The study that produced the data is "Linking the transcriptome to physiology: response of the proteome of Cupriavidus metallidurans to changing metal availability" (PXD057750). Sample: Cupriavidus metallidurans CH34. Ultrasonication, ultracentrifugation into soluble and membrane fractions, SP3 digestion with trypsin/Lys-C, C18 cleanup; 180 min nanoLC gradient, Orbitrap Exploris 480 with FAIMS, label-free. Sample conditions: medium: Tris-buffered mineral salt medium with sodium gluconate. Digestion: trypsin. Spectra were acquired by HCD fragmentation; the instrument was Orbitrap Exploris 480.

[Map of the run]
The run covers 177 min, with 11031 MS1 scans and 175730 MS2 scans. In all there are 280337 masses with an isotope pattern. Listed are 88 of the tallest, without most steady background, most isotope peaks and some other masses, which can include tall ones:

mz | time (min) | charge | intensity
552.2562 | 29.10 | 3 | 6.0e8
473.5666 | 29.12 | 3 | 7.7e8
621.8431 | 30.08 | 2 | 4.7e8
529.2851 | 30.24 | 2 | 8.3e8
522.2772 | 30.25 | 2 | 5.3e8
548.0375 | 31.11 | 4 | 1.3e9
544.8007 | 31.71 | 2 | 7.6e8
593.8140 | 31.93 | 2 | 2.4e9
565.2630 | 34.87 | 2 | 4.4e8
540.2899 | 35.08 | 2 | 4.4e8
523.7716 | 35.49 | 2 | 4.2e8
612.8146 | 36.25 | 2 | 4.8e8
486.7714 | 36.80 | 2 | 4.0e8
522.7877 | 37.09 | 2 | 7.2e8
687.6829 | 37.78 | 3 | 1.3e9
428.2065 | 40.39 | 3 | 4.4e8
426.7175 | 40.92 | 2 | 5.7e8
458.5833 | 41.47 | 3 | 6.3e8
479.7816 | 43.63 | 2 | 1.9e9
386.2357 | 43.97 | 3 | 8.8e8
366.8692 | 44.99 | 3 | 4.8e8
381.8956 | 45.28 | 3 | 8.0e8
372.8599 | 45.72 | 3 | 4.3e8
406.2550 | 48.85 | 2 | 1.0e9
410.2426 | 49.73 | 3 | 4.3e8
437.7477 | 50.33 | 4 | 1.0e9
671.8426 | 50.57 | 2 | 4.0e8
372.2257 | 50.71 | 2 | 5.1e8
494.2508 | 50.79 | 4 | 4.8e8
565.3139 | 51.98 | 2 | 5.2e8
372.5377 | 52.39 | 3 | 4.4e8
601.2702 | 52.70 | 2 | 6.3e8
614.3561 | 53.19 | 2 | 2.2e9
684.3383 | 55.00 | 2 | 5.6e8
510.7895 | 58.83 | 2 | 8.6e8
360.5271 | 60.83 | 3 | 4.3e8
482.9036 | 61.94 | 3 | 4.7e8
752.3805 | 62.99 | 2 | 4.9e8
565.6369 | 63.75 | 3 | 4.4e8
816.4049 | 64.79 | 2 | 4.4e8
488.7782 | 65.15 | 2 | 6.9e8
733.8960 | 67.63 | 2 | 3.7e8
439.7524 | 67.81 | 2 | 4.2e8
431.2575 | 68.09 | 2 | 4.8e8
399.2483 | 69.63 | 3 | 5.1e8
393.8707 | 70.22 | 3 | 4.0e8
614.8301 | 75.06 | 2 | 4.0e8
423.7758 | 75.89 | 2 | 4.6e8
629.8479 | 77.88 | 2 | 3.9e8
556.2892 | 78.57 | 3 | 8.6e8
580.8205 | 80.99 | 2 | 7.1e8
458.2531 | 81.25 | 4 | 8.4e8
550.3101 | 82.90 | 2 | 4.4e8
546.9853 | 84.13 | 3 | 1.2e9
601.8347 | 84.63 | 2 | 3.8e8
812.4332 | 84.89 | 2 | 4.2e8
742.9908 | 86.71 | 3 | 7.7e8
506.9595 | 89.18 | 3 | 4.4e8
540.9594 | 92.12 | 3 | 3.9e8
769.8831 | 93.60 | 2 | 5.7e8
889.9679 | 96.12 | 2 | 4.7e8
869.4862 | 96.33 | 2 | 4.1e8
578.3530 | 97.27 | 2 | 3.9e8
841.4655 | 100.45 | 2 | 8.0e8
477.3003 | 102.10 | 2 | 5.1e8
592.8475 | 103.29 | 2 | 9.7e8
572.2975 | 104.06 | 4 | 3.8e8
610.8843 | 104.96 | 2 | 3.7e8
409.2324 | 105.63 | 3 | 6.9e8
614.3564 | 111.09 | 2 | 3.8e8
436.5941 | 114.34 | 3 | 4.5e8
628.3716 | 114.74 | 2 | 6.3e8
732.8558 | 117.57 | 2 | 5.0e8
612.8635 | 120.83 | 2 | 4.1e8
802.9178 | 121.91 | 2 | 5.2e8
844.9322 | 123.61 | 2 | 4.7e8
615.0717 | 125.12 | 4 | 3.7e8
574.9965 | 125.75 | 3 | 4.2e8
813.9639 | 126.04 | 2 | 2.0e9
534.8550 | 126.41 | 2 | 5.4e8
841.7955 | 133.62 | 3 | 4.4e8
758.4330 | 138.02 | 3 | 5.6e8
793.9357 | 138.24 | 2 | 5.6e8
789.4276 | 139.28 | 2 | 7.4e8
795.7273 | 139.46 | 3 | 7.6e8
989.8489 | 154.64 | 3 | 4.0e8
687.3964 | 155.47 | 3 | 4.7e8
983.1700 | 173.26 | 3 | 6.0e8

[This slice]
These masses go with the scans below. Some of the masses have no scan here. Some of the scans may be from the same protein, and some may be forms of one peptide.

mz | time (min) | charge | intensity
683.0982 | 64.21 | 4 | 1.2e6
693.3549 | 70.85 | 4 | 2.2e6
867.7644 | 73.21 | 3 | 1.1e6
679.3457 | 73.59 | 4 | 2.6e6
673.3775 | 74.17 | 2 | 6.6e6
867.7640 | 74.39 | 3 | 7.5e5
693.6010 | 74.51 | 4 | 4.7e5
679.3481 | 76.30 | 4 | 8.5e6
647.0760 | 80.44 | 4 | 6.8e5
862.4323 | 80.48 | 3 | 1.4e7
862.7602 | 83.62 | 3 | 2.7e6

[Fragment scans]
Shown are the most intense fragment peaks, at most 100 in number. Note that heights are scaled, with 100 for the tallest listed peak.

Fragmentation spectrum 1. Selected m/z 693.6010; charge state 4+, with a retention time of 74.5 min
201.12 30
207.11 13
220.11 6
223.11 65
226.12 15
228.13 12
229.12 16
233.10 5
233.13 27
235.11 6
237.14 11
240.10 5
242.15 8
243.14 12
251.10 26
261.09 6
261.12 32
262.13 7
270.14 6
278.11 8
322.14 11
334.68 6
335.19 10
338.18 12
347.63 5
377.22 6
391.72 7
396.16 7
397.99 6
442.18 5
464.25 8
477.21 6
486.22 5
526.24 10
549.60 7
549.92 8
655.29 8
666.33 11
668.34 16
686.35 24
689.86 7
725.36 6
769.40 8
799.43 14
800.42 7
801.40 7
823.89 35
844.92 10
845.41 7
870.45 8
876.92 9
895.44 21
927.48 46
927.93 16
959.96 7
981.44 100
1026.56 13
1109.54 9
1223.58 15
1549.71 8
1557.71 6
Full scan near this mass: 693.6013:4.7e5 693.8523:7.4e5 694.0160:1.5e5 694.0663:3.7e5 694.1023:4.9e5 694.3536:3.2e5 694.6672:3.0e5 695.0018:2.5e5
Annotation:
  338.18 y2 +YR
  526.24 y4 +GM
  655.29 y5 +E
  981.44 y8 +PTQ
  1109.54 y9 +K
  1223.58 y10 +N
  1549.71 y12 +YY
  823.89 y13²⁺ +P
  549.60 y13³⁺
  686.35 b7
  799.43 b8 +L
  464.25 b9²⁺ +Q
  1026.56 b10 +V
  668.34 b7-H2O
  334.68 b7-H2O²⁺
  228.13 internal VGA
  666.33 internal PYYNK
Peptide: K[Carboxymethyl]VGANASLQVVPYYNKPTQEGMYR (confidence 65%)
From: 4-hydroxy-tetrahydrodipicolinate synthase (dapA, Q1LPH2), if the peptide is right

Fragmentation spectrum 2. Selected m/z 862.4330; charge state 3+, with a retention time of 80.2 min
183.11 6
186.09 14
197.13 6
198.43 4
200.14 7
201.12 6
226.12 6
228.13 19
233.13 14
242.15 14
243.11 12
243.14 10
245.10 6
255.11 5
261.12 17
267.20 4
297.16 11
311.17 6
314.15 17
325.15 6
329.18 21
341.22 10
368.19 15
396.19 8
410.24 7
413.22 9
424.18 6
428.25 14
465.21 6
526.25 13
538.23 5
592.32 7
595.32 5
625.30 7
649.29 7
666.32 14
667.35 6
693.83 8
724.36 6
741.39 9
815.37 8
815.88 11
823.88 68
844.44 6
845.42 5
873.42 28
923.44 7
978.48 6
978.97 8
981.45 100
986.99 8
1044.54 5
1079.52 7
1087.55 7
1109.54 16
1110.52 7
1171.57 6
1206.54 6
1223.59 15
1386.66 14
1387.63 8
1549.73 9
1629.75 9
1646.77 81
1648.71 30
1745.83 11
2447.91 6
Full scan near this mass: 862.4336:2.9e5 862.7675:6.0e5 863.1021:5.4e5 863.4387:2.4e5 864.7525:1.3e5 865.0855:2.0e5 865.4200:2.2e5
Annotation:
  526.25 y4
  981.45 y8
  1109.54 y9 +K
  1223.59 y10 +N
  1386.66 y11 +Y
  693.83 y11²⁺
  1549.73 y12 +Y
  1646.77 y13 +P
  823.88 y13²⁺
  1745.83 y14 +V
  873.42 y14²⁺
  986.99 y16²⁺ +QV
  228.13 b3 +VGA
  413.22 b5 +NA
  741.39 b8 +SLQ
  1629.75 y13-NH3
  815.37 y13-NH3²⁺
  978.48 y16-NH3²⁺
  325.15 b4-NH3
  396.19 b5-NH3
  595.32 b7-H2O
  724.36 b8-NH3
  200.14 a3
  183.11 internal SL-H2O
  186.09 internal AN
  197.13 internal VP
  201.12 internal SL
  233.13 internal PY-CO
  242.15 internal LQ
  243.11 internal GAN
  243.14 internal NK
  261.12 internal PY
  311.17 internal SLQ-H2O
  314.15 internal GANA
  329.18 internal SLQ
  341.22 internal LQV
  428.25 internal SLQV
  666.32 internal PYYNK
  815.88 y13-NH3²⁺ isotope
Peptide: VGANASLQVVPYYNKPTQEGMYR (confidence 99%)
From: 4-hydroxy-tetrahydrodipicolinate synthase (dapA, Q1LPH2)

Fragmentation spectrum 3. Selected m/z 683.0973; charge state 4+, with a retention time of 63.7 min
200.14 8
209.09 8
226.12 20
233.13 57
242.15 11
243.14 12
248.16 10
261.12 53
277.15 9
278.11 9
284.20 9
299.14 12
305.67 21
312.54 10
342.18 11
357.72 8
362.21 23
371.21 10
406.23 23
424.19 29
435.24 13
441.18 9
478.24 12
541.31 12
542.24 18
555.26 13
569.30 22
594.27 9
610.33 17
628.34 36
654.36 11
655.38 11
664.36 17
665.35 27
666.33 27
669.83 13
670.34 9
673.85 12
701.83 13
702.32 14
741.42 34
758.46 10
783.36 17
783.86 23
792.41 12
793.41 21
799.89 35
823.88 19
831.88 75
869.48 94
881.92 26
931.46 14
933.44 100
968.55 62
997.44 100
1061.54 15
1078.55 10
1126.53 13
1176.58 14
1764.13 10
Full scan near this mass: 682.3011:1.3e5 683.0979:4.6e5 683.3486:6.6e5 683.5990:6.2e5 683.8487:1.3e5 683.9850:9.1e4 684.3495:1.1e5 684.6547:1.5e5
Annotation:
  542.24 y4
  997.44 y8
  701.83 y11²⁺ +YNK
  783.36 y12²⁺ +Y
  831.88 y13²⁺ +P
  541.31 b6
  628.34 b7 +S
  741.42 b8 +L
  371.21 b8²⁺
  869.48 b9 +Q
  435.24 b9²⁺
  968.55 b10 +V
  664.36 b13²⁺ +VPY
  478.24 y4-CH4SO
  933.44 y8-CH4SO
  1061.54 y9-CH4SO
  669.83 y11-CH4SO²⁺
  799.89 y13-CH4SO²⁺
  610.33 b7-H2O
  305.67 b7-H2O²⁺
  362.21 b8-H2O²⁺
  233.13 internal PY-CO
  242.15 internal LQ
  243.14 internal NK
  261.12 internal PY
  278.11 internal YN
  342.18 internal VGAN
  424.19 internal PYY
  666.33 internal PYYNK
  783.86 y12²⁺ isotope
Peptide: KVGANASLQVVPYYNKPTQEGM[Oxidation]YR (confidence 90%)
From: 4-hydroxy-tetrahydrodipicolinate synthase (dapA, Q1LPH2)

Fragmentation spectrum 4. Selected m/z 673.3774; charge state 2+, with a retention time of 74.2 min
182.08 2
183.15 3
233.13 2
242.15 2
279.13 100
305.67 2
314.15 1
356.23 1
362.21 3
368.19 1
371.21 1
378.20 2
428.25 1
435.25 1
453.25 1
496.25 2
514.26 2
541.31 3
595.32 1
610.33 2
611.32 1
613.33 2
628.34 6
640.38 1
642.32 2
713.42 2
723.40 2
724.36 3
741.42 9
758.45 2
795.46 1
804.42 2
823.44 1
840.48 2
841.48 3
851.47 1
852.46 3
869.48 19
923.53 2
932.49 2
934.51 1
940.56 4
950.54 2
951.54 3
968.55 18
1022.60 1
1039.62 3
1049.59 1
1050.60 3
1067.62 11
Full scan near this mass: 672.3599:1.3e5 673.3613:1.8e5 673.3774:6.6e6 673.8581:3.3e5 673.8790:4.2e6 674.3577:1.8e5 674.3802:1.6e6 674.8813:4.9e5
Against scan 3, the neutral mass is about 1383.62 Da lighter. Recurring here: that scan's b6, b7, b8, b8²⁺, b9, b9²⁺ and b10.
Annotation:
  182.08 y1 +Y
  279.13 y2 +P
  378.20 y3 +V
  356.23 b4
  541.31 b6 +NA
  628.34 b7 +S
  741.42 b8 +L
  371.21 b8²⁺
  869.48 b9 +Q
  435.25 b9²⁺
  968.55 b10 +V
  1067.62 b11 +V
  453.25 b5-NH3
  610.33 b7-H2O
  611.32 b7-NH3
  305.67 b7-H2O²⁺
  362.21 b8-H2O²⁺
  851.47 b9-H2O
  852.46 b9-NH3
  950.54 b10-H2O
  1050.60 b11-NH3
  841.48 a9
  940.56 a10
  242.15 internal LQ
  314.15 internal GANA
  428.25 internal SLQV
Peptide: KVGANASLQVVPY (confidence 99%)
From: 4-hydroxy-tetrahydrodipicolinate synthase (dapA, Q1LPH2)

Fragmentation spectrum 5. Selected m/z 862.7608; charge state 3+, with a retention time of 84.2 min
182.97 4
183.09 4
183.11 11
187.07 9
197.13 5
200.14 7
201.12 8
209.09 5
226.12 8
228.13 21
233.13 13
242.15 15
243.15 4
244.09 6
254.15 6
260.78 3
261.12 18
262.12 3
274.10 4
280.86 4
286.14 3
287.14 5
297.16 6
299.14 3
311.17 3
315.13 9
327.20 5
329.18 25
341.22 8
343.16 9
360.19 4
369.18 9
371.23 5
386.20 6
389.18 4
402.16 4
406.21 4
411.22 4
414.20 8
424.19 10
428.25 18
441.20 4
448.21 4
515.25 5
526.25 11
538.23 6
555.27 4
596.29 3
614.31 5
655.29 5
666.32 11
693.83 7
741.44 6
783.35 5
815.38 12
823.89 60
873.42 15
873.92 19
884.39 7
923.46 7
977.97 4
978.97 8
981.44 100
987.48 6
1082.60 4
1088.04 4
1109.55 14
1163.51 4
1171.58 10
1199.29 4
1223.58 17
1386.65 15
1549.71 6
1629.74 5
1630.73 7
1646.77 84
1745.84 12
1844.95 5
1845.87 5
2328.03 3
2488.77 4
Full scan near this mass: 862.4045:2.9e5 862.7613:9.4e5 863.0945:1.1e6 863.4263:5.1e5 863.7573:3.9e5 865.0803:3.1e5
Relative to scan 2, this peptide measures about 0.98 Da heavier. Shared peaks include that scan's y10, y11, y11²⁺, y12, y13, y13²⁺, y14 and y14²⁺. Moved by the same mass: that scan's b5 to 414.20.
Annotation:
  526.25 y4
  655.29 y5 +E
  783.35 y6 +Q
  884.39 y7 +T
  981.44 y8 +P
  1109.55 y9 +K
  555.27 y9²⁺
  1223.58 y10 +N
  1386.65 y11 +Y
  693.83 y11²⁺
  1549.71 y12 +Y
  1646.77 y13 +P
  823.89 y13²⁺
  1745.84 y14 +V
  873.42 y14²⁺
  228.13 b3 +VGA
  343.16 b4 +N[Deamidated]
  414.20 b5 +A
  614.31 b7 +SL
  1629.74 y13-NH3
  815.38 y13-NH3²⁺
  977.97 y16-H2O²⁺
  1171.58 y20-NH3²⁺
  596.29 b7-H2O
  200.14 a3
  386.20 a5
  183.11 internal SL-H2O
  187.07 internal AN[Deamidated]
  197.13 internal VP
  201.12 internal SL
  233.13 internal PY-CO
  242.15 internal LQ
  243.15 internal NK
  244.09 internal GAN[Deamidated]
  261.12 internal PY
  274.10 internal N[Deamidated]AS
  315.13 internal QEG
  327.20 internal QVV
  329.18 internal SLQ
  341.22 internal LQV
  360.19 internal VPY
  406.21 internal YNK
  424.19 internal PYY
  428.25 internal SLQV
  538.23 internal PYYN
  666.32 internal PYYNK
  873.92 y14²⁺ isotope
  1630.73 y13-NH3 isotope
Peptide: VGAN[Deamidated]ASLQVVPYYNKPTQEGMYR (confidence 98%)
From: 4-hydroxy-tetrahydrodipicolinate synthase (dapA, Q1LPH2)

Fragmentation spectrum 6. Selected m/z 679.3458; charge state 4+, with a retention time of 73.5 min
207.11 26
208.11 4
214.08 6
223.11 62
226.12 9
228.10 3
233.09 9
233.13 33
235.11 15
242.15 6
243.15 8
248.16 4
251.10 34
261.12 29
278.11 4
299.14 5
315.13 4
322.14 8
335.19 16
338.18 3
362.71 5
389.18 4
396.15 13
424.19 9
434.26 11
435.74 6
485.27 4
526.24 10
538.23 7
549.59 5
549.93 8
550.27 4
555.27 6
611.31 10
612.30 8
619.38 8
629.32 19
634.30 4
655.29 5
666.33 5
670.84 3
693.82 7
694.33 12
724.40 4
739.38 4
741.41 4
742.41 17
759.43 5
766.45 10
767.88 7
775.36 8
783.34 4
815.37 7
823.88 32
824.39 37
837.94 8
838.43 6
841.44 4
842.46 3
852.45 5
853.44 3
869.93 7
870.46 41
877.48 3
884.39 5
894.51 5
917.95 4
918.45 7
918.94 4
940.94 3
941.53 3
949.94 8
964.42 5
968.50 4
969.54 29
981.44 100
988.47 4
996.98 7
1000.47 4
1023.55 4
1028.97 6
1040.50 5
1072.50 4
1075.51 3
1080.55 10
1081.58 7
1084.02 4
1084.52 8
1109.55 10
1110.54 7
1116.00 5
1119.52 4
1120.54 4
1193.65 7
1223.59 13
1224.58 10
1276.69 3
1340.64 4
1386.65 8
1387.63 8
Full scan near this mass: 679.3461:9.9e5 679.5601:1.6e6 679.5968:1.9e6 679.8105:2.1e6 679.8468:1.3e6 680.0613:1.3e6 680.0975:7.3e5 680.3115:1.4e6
Against scan 5, the neutral mass is about 128.09 Da heavier. The peaks in common include scan 5's y7, y8, y9, y9²⁺, y10, y11, y11²⁺ and y13²⁺. Moved by the same mass: scan 5's b7 to 742.41 (b8 here).
Annotation:
  338.18 y2 +YR
  526.24 y4 +GM
  655.29 y5 +E
  783.34 y6 +Q
  884.39 y7 +T
  981.44 y8 +P
  1109.55 y9 +K
  555.27 y9²⁺
  1223.59 y10 +N
  1386.65 y11 +Y
  693.82 y11²⁺
  775.36 y12²⁺ +Y
  823.88 y13²⁺ +P
  549.59 y13³⁺
  629.32 b7
  742.41 b8 +L
  870.46 b9 +Q
  435.74 b9²⁺
  969.54 b10 +V
  485.27 b10²⁺
  964.42 y8-NH3
  815.37 y13-NH3²⁺
  611.31 b7-H2O
  724.40 b8-H2O
  362.71 b8-H2O²⁺
  852.45 b9-H2O
  853.44 b9-NH3
  941.53 a10
  315.13 internal QEG
  424.19 internal PYY
  538.23 internal PYYN
  666.33 internal PYYNK
  549.93 y13³⁺ isotope
  824.39 y13²⁺ isotope
Peptide: KVGAN[Deamidated]ASLQVVPYYNKPTQEGMYR (confidence 90%)
From: 4-hydroxy-tetrahydrodipicolinate synthase (dapA, Q1LPH2)

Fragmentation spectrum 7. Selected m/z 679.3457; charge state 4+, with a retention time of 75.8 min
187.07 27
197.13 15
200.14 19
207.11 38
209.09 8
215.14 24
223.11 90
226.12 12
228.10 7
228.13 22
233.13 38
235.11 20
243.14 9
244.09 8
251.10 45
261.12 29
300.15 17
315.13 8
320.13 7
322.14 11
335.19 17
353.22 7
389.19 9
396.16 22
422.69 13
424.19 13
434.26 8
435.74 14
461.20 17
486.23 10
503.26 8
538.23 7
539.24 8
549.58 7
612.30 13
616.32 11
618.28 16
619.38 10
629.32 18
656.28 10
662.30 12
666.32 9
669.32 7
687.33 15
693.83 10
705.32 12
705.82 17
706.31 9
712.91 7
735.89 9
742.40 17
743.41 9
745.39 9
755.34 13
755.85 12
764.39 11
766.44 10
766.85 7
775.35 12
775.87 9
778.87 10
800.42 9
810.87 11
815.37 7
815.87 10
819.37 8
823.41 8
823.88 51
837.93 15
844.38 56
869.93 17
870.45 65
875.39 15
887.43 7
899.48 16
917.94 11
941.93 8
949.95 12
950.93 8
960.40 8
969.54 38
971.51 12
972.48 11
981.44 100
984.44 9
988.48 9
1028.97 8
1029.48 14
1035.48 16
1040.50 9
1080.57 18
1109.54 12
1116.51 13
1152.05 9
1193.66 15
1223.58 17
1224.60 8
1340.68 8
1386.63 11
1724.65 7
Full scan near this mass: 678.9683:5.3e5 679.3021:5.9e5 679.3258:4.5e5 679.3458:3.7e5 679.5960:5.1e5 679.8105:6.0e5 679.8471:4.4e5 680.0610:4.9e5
The same precursor as scan 6, but 2 min later. Recurring here: scan 6's b10, y8, y9, y10, y11, y11²⁺, y12²⁺ and y13²⁺.
Annotation:
  981.44 y8
  1109.54 y9 +K
  1223.58 y10 +N
  612.30 y10²⁺
  1386.63 y11 +Y
  693.83 y11²⁺
  775.35 y12²⁺ +Y
  823.88 y13²⁺ +P
  629.32 b7
  742.40 b8 +L
  870.45 b9 +Q
  435.74 b9²⁺
  969.54 b10 +V
  766.85 y12-NH3²⁺
  815.37 y13-NH3²⁺
  228.13 internal VGA
  244.09 internal GAN[Deamidated]
  315.13 internal QEG
  503.26 internal YNKP
  815.87 y13-NH3²⁺ isotope
Peptide: KVGAN[Deamidated]ASLQVVPYYNKPTQEGMYR (confidence 80%)
From: 4-hydroxy-tetrahydrodipicolinate synthase (dapA, Q1LPH2), if the peptide is right

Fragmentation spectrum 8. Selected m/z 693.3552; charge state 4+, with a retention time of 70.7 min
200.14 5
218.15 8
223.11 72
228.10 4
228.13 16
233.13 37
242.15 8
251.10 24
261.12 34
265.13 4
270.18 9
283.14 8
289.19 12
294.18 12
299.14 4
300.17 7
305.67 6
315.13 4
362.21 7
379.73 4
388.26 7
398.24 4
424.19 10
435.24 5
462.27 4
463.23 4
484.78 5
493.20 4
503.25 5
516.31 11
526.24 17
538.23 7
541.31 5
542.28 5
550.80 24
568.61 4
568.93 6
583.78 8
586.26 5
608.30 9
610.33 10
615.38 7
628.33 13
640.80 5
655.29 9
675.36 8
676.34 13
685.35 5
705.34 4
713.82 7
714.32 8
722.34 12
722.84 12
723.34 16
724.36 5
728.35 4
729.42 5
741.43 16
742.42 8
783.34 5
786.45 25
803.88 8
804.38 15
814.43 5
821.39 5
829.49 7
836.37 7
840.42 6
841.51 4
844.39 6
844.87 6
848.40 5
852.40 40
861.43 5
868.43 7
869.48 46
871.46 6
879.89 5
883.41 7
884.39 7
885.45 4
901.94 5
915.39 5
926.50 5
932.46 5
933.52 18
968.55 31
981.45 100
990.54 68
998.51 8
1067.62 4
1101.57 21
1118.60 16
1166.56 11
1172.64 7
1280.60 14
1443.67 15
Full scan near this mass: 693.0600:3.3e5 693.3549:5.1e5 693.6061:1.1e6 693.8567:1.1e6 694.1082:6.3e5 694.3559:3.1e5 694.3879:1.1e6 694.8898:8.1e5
Relative to scan 3, this peptide measures about 41.03 Da heavier. The peaks in common include scan 3's b6, b7, b8, b9, b9²⁺ and b10. Shifted by that mass, divided by the ion's charge: scan 3's y11²⁺ to 722.34, y12²⁺ to 803.88, y13²⁺ to 852.40.
Annotation:
  526.24 y4
  655.29 y5 +E
  783.34 y6 +Q
  884.39 y7 +T
  981.45 y8 +P
  1166.56 y9 +K[Carbamidomethyl]
  583.78 y9²⁺
  1280.60 y10 +N
  640.80 y10²⁺
  1443.67 y11 +Y
  722.34 y11²⁺
  803.88 y12²⁺ +Y
  852.40 y13²⁺ +P
  568.61 y13³⁺
  901.94 y14²⁺ +V
  541.31 b6
  628.33 b7 +S
  741.43 b8 +L
  869.48 b9 +Q
  435.24 b9²⁺
  968.55 b10 +V
  484.78 b10²⁺
  1067.62 b11 +V
  713.82 y11-NH3²⁺
  610.33 b7-H2O
  305.67 b7-H2O²⁺
  362.21 b8-H2O²⁺
  228.13 internal VGA
  315.13 internal QEG
  424.19 internal PYY
  463.23 internal YNK[Carbamidomethyl]
  538.23 internal PYYN
  714.32 y11-NH3²⁺ isotope
  804.38 y12²⁺ isotope
Peptide: KVGANASLQVVPYYNK[Carbamidomethyl]PTQEGMYR (confidence 90%)
From: 4-hydroxy-tetrahydrodipicolinate synthase (dapA, Q1LPH2)

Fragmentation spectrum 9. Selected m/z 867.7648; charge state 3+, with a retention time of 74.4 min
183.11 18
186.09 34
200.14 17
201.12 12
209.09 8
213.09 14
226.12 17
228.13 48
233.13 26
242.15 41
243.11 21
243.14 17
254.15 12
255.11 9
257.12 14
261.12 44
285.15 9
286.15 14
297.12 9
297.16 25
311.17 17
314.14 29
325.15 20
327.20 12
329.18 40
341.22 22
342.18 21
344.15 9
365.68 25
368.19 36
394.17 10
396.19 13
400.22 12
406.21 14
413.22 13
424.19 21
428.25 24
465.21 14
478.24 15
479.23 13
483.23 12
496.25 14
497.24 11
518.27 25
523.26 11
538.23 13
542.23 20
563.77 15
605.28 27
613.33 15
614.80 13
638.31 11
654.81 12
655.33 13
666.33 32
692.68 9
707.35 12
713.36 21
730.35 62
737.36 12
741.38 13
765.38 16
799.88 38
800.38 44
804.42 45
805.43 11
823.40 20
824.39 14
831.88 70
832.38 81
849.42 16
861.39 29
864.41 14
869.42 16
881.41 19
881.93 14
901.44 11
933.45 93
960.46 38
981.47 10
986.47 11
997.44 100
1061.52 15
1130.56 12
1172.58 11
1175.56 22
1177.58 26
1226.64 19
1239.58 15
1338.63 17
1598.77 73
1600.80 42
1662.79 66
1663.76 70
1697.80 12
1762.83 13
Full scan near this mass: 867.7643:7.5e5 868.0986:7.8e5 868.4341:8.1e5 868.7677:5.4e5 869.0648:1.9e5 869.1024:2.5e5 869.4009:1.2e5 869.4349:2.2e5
Relative to scan 2, the neutral mass is about 16.00 Da heavier. Shared peaks include that scan's b3, b5 and b8. Shifted by that mass, divided by the ion's charge: scan 2's y4 to 542.23, y8 to 997.44, y10 to 1239.58, y13²⁺ to 831.88, y14²⁺ to 881.41.
Annotation:
  542.23 y4
  997.44 y8
  1239.58 y10 +NK
  831.88 y13²⁺ +PYY
  881.41 y14²⁺ +V
  1130.56 y19²⁺
  228.13 b3 +VGA
  342.18 b4 +N
  413.22 b5 +A
  613.33 b7 +SL
  741.38 b8 +Q
  478.24 y4-CH4SO
  933.45 y8-CH4SO
  799.88 y13-CH4SO²⁺
  849.42 y14-CH4SO²⁺
  986.47 y16-NH3²⁺
  325.15 b4-NH3
  396.19 b5-NH3
  483.23 b6-NH3
  200.14 a3
  243.11 internal GAN
  257.12 internal ANA
  311.17 internal SLQ-H2O
  314.14 internal GANA
  327.20 internal QVV
  329.18 internal SLQ
  341.22 internal LQV
  400.22 internal ASLQ
  424.19 internal PYY
  428.25 internal SLQV
  538.23 internal PYYN
  666.33 internal PYYNK
  800.38 y13-CH4SO²⁺ isotope
  832.38 y13²⁺ isotope
Peptide: VGANASLQVVPYYNKPTQEGM[Oxidation]YR (confidence 90%)
From: 4-hydroxy-tetrahydrodipicolinate synthase (dapA, Q1LPH2)

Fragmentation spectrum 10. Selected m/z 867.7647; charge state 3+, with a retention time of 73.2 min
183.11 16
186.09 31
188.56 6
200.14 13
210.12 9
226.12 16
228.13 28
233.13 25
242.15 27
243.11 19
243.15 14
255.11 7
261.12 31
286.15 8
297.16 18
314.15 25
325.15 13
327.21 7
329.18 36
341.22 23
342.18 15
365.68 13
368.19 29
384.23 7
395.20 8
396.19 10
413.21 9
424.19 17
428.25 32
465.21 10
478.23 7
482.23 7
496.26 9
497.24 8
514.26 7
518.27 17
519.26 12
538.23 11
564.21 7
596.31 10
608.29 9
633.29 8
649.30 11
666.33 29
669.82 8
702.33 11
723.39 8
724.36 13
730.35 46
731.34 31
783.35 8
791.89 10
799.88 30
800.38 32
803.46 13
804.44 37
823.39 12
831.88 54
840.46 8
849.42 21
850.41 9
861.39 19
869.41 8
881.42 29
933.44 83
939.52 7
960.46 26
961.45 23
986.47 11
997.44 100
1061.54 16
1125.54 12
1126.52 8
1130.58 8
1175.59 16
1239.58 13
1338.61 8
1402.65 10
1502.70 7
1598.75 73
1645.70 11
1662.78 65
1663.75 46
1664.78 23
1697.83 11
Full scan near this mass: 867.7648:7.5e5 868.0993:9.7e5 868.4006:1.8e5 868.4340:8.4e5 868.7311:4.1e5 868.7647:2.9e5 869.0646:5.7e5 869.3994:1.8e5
The same precursor as scan 9. Shared peaks include that scan's b3, b4, b5, y8, y10, y13²⁺ and y14²⁺.
Annotation:
  243.11 y3²⁺ +M[Oxidation]YR
  997.44 y8
  1125.54 y9 +K
  1239.58 y10 +N
  1402.65 y11 +Y
  783.35 y12²⁺ +Y
  1662.78 y13 +P
  831.88 y13²⁺
  881.42 y14²⁺ +V
  228.13 b3 +VGA
  342.18 b4 +N
  413.21 b5 +A
  840.46 b9
  939.52 b10 +V
  933.44 y8-CH4SO
  1061.54 y9-CH4SO
  1175.59 y10-CH4SO
  1598.75 y13-CH4SO
  1645.70 y13-NH3
  799.88 y13-CH4SO²⁺
  1697.83 y14-CH4SO
  849.42 y14-CH4SO²⁺
  986.47 y16-NH3²⁺
  210.12 b3-H2O
  325.15 b4-NH3
  395.20 b5-H2O
  396.19 b5-NH3
  482.23 b6-H2O
  596.31 b7-NH3
  723.39 b8-H2O
  724.36 b8-NH3
  200.14 a3
  314.15 internal GANA
  329.18 internal SLQ
  341.22 internal LQV
  424.19 internal PYY
  428.25 internal SLQV
  538.23 internal PYYN
  666.33 internal PYYNK
  800.38 y13-CH4SO²⁺ isotope
Peptide: VGANASLQVVPYYNKPTQEGM[Oxidation]YR (confidence 99%)
From: 4-hydroxy-tetrahydrodipicolinate synthase (dapA, Q1LPH2)
Likely co-fragmented peptide: LQAAMEEAQGQGGDSGIVMPDGSQAR [z=3] - b2 242.15, b4 384.23, y6 633.29, y7 730.35, y9 960.46

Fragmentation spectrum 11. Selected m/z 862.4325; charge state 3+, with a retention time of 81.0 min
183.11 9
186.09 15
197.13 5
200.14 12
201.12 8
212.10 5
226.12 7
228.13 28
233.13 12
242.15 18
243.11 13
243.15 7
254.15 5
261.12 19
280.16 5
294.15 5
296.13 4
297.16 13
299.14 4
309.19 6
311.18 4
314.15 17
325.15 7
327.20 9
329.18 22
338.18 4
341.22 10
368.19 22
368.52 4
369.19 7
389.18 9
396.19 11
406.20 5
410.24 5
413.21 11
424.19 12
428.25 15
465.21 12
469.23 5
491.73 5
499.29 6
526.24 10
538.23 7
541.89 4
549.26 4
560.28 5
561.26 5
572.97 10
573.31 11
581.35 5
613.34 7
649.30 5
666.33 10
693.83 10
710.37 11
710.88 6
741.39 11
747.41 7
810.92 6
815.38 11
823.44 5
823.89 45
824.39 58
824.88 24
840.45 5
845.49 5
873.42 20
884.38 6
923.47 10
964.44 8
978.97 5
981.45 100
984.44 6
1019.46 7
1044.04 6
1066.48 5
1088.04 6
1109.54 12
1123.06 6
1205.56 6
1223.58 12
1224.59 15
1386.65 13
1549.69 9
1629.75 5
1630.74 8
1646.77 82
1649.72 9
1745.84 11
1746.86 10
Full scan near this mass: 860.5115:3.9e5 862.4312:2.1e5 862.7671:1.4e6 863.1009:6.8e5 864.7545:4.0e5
Same precursor as scan 2. The peaks in common include that scan's y9, y10, y11, y11²⁺, y13, y13²⁺, y14 and y14²⁺.
Annotation:
  338.18 y2 +YR
  526.24 y4 +GM
  981.45 y8
  1109.54 y9 +K
  1223.58 y10 +N
  1386.65 y11 +Y
  693.83 y11²⁺
  1549.69 y12 +Y
  1646.77 y13 +P
  823.89 y13²⁺
  1745.84 y14 +V
  873.42 y14²⁺
  228.13 b3 +VGA
  413.21 b5 +NA
  613.34 b7 +SL
  741.39 b8 +Q
  840.45 b9 +V
  1205.56 y10-H2O
  1629.75 y13-NH3
  815.38 y13-NH3²⁺
  325.15 b4-NH3
  396.19 b5-NH3
  823.44 b9-NH3
  200.14 a3
  183.11 internal SL-H2O
  186.09 internal AN
  197.13 internal VP
  201.12 internal SL
  233.13 internal PY-CO
  242.15 internal LQ
  243.11 internal GAN
  243.15 internal NK
  261.12 internal PY
  314.15 internal GANA
  327.20 internal QVV
  329.18 internal SLQ
  341.22 internal LQV
  424.19 internal PYY
  428.25 internal SLQV
  538.23 internal PYYN
  666.33 internal PYYNK
  824.39 y13²⁺ isotope
  1224.59 y10 isotope
  1630.74 y13-NH3 isotope
Peptide: VGANASLQVVPYYNKPTQEGMYR (confidence 99%)
From: 4-hydroxy-tetrahydrodipicolinate synthase (dapA, Q1LPH2)

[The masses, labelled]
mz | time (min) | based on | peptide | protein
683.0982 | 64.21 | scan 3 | KVGANASLQVVPYYNKPTQEGM[Oxidation]YR | dapA
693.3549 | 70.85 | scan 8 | KVGANASLQVVPYYNK[Carbamidomethyl]PTQEGMYR | dapA
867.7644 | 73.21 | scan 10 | VGANASLQVVPYYNKPTQEGM[Oxidation]YR | dapA
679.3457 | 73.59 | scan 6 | KVGAN[Deamidated]ASLQVVPYYNKPTQEGMYR | dapA
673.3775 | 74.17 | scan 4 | KVGANASLQVVPY | dapA
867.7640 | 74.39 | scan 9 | VGANASLQVVPYYNKPTQEGM[Oxidation]YR | dapA
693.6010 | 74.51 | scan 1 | K[Carboxymethyl]VGANASLQVVPYYNKPTQEGMYR (uncertain) | dapA, if the peptide is right
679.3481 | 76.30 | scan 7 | KVGAN[Deamidated]ASLQVVPYYNKPTQEGMYR (uncertain) | dapA, if the peptide is right
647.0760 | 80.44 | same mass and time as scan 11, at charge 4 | VGANASLQVVPYYNKPTQEGMYR | dapA
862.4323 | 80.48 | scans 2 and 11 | VGANASLQVVPYYNKPTQEGMYR | dapA
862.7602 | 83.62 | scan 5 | VGAN[Deamidated]ASLQVVPYYNKPTQEGMYR | dapA

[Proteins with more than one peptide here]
- Scans 2, 3, 4, 5, 6, 8, 9, 10 and 11: 3 peptides of 4-hydroxy-tetrahydrodipicolinate synthase (dapA, Q1LPH2). These scans cover residues 96-119 of its 294 residues. Scans 1 and 7 may belong here too.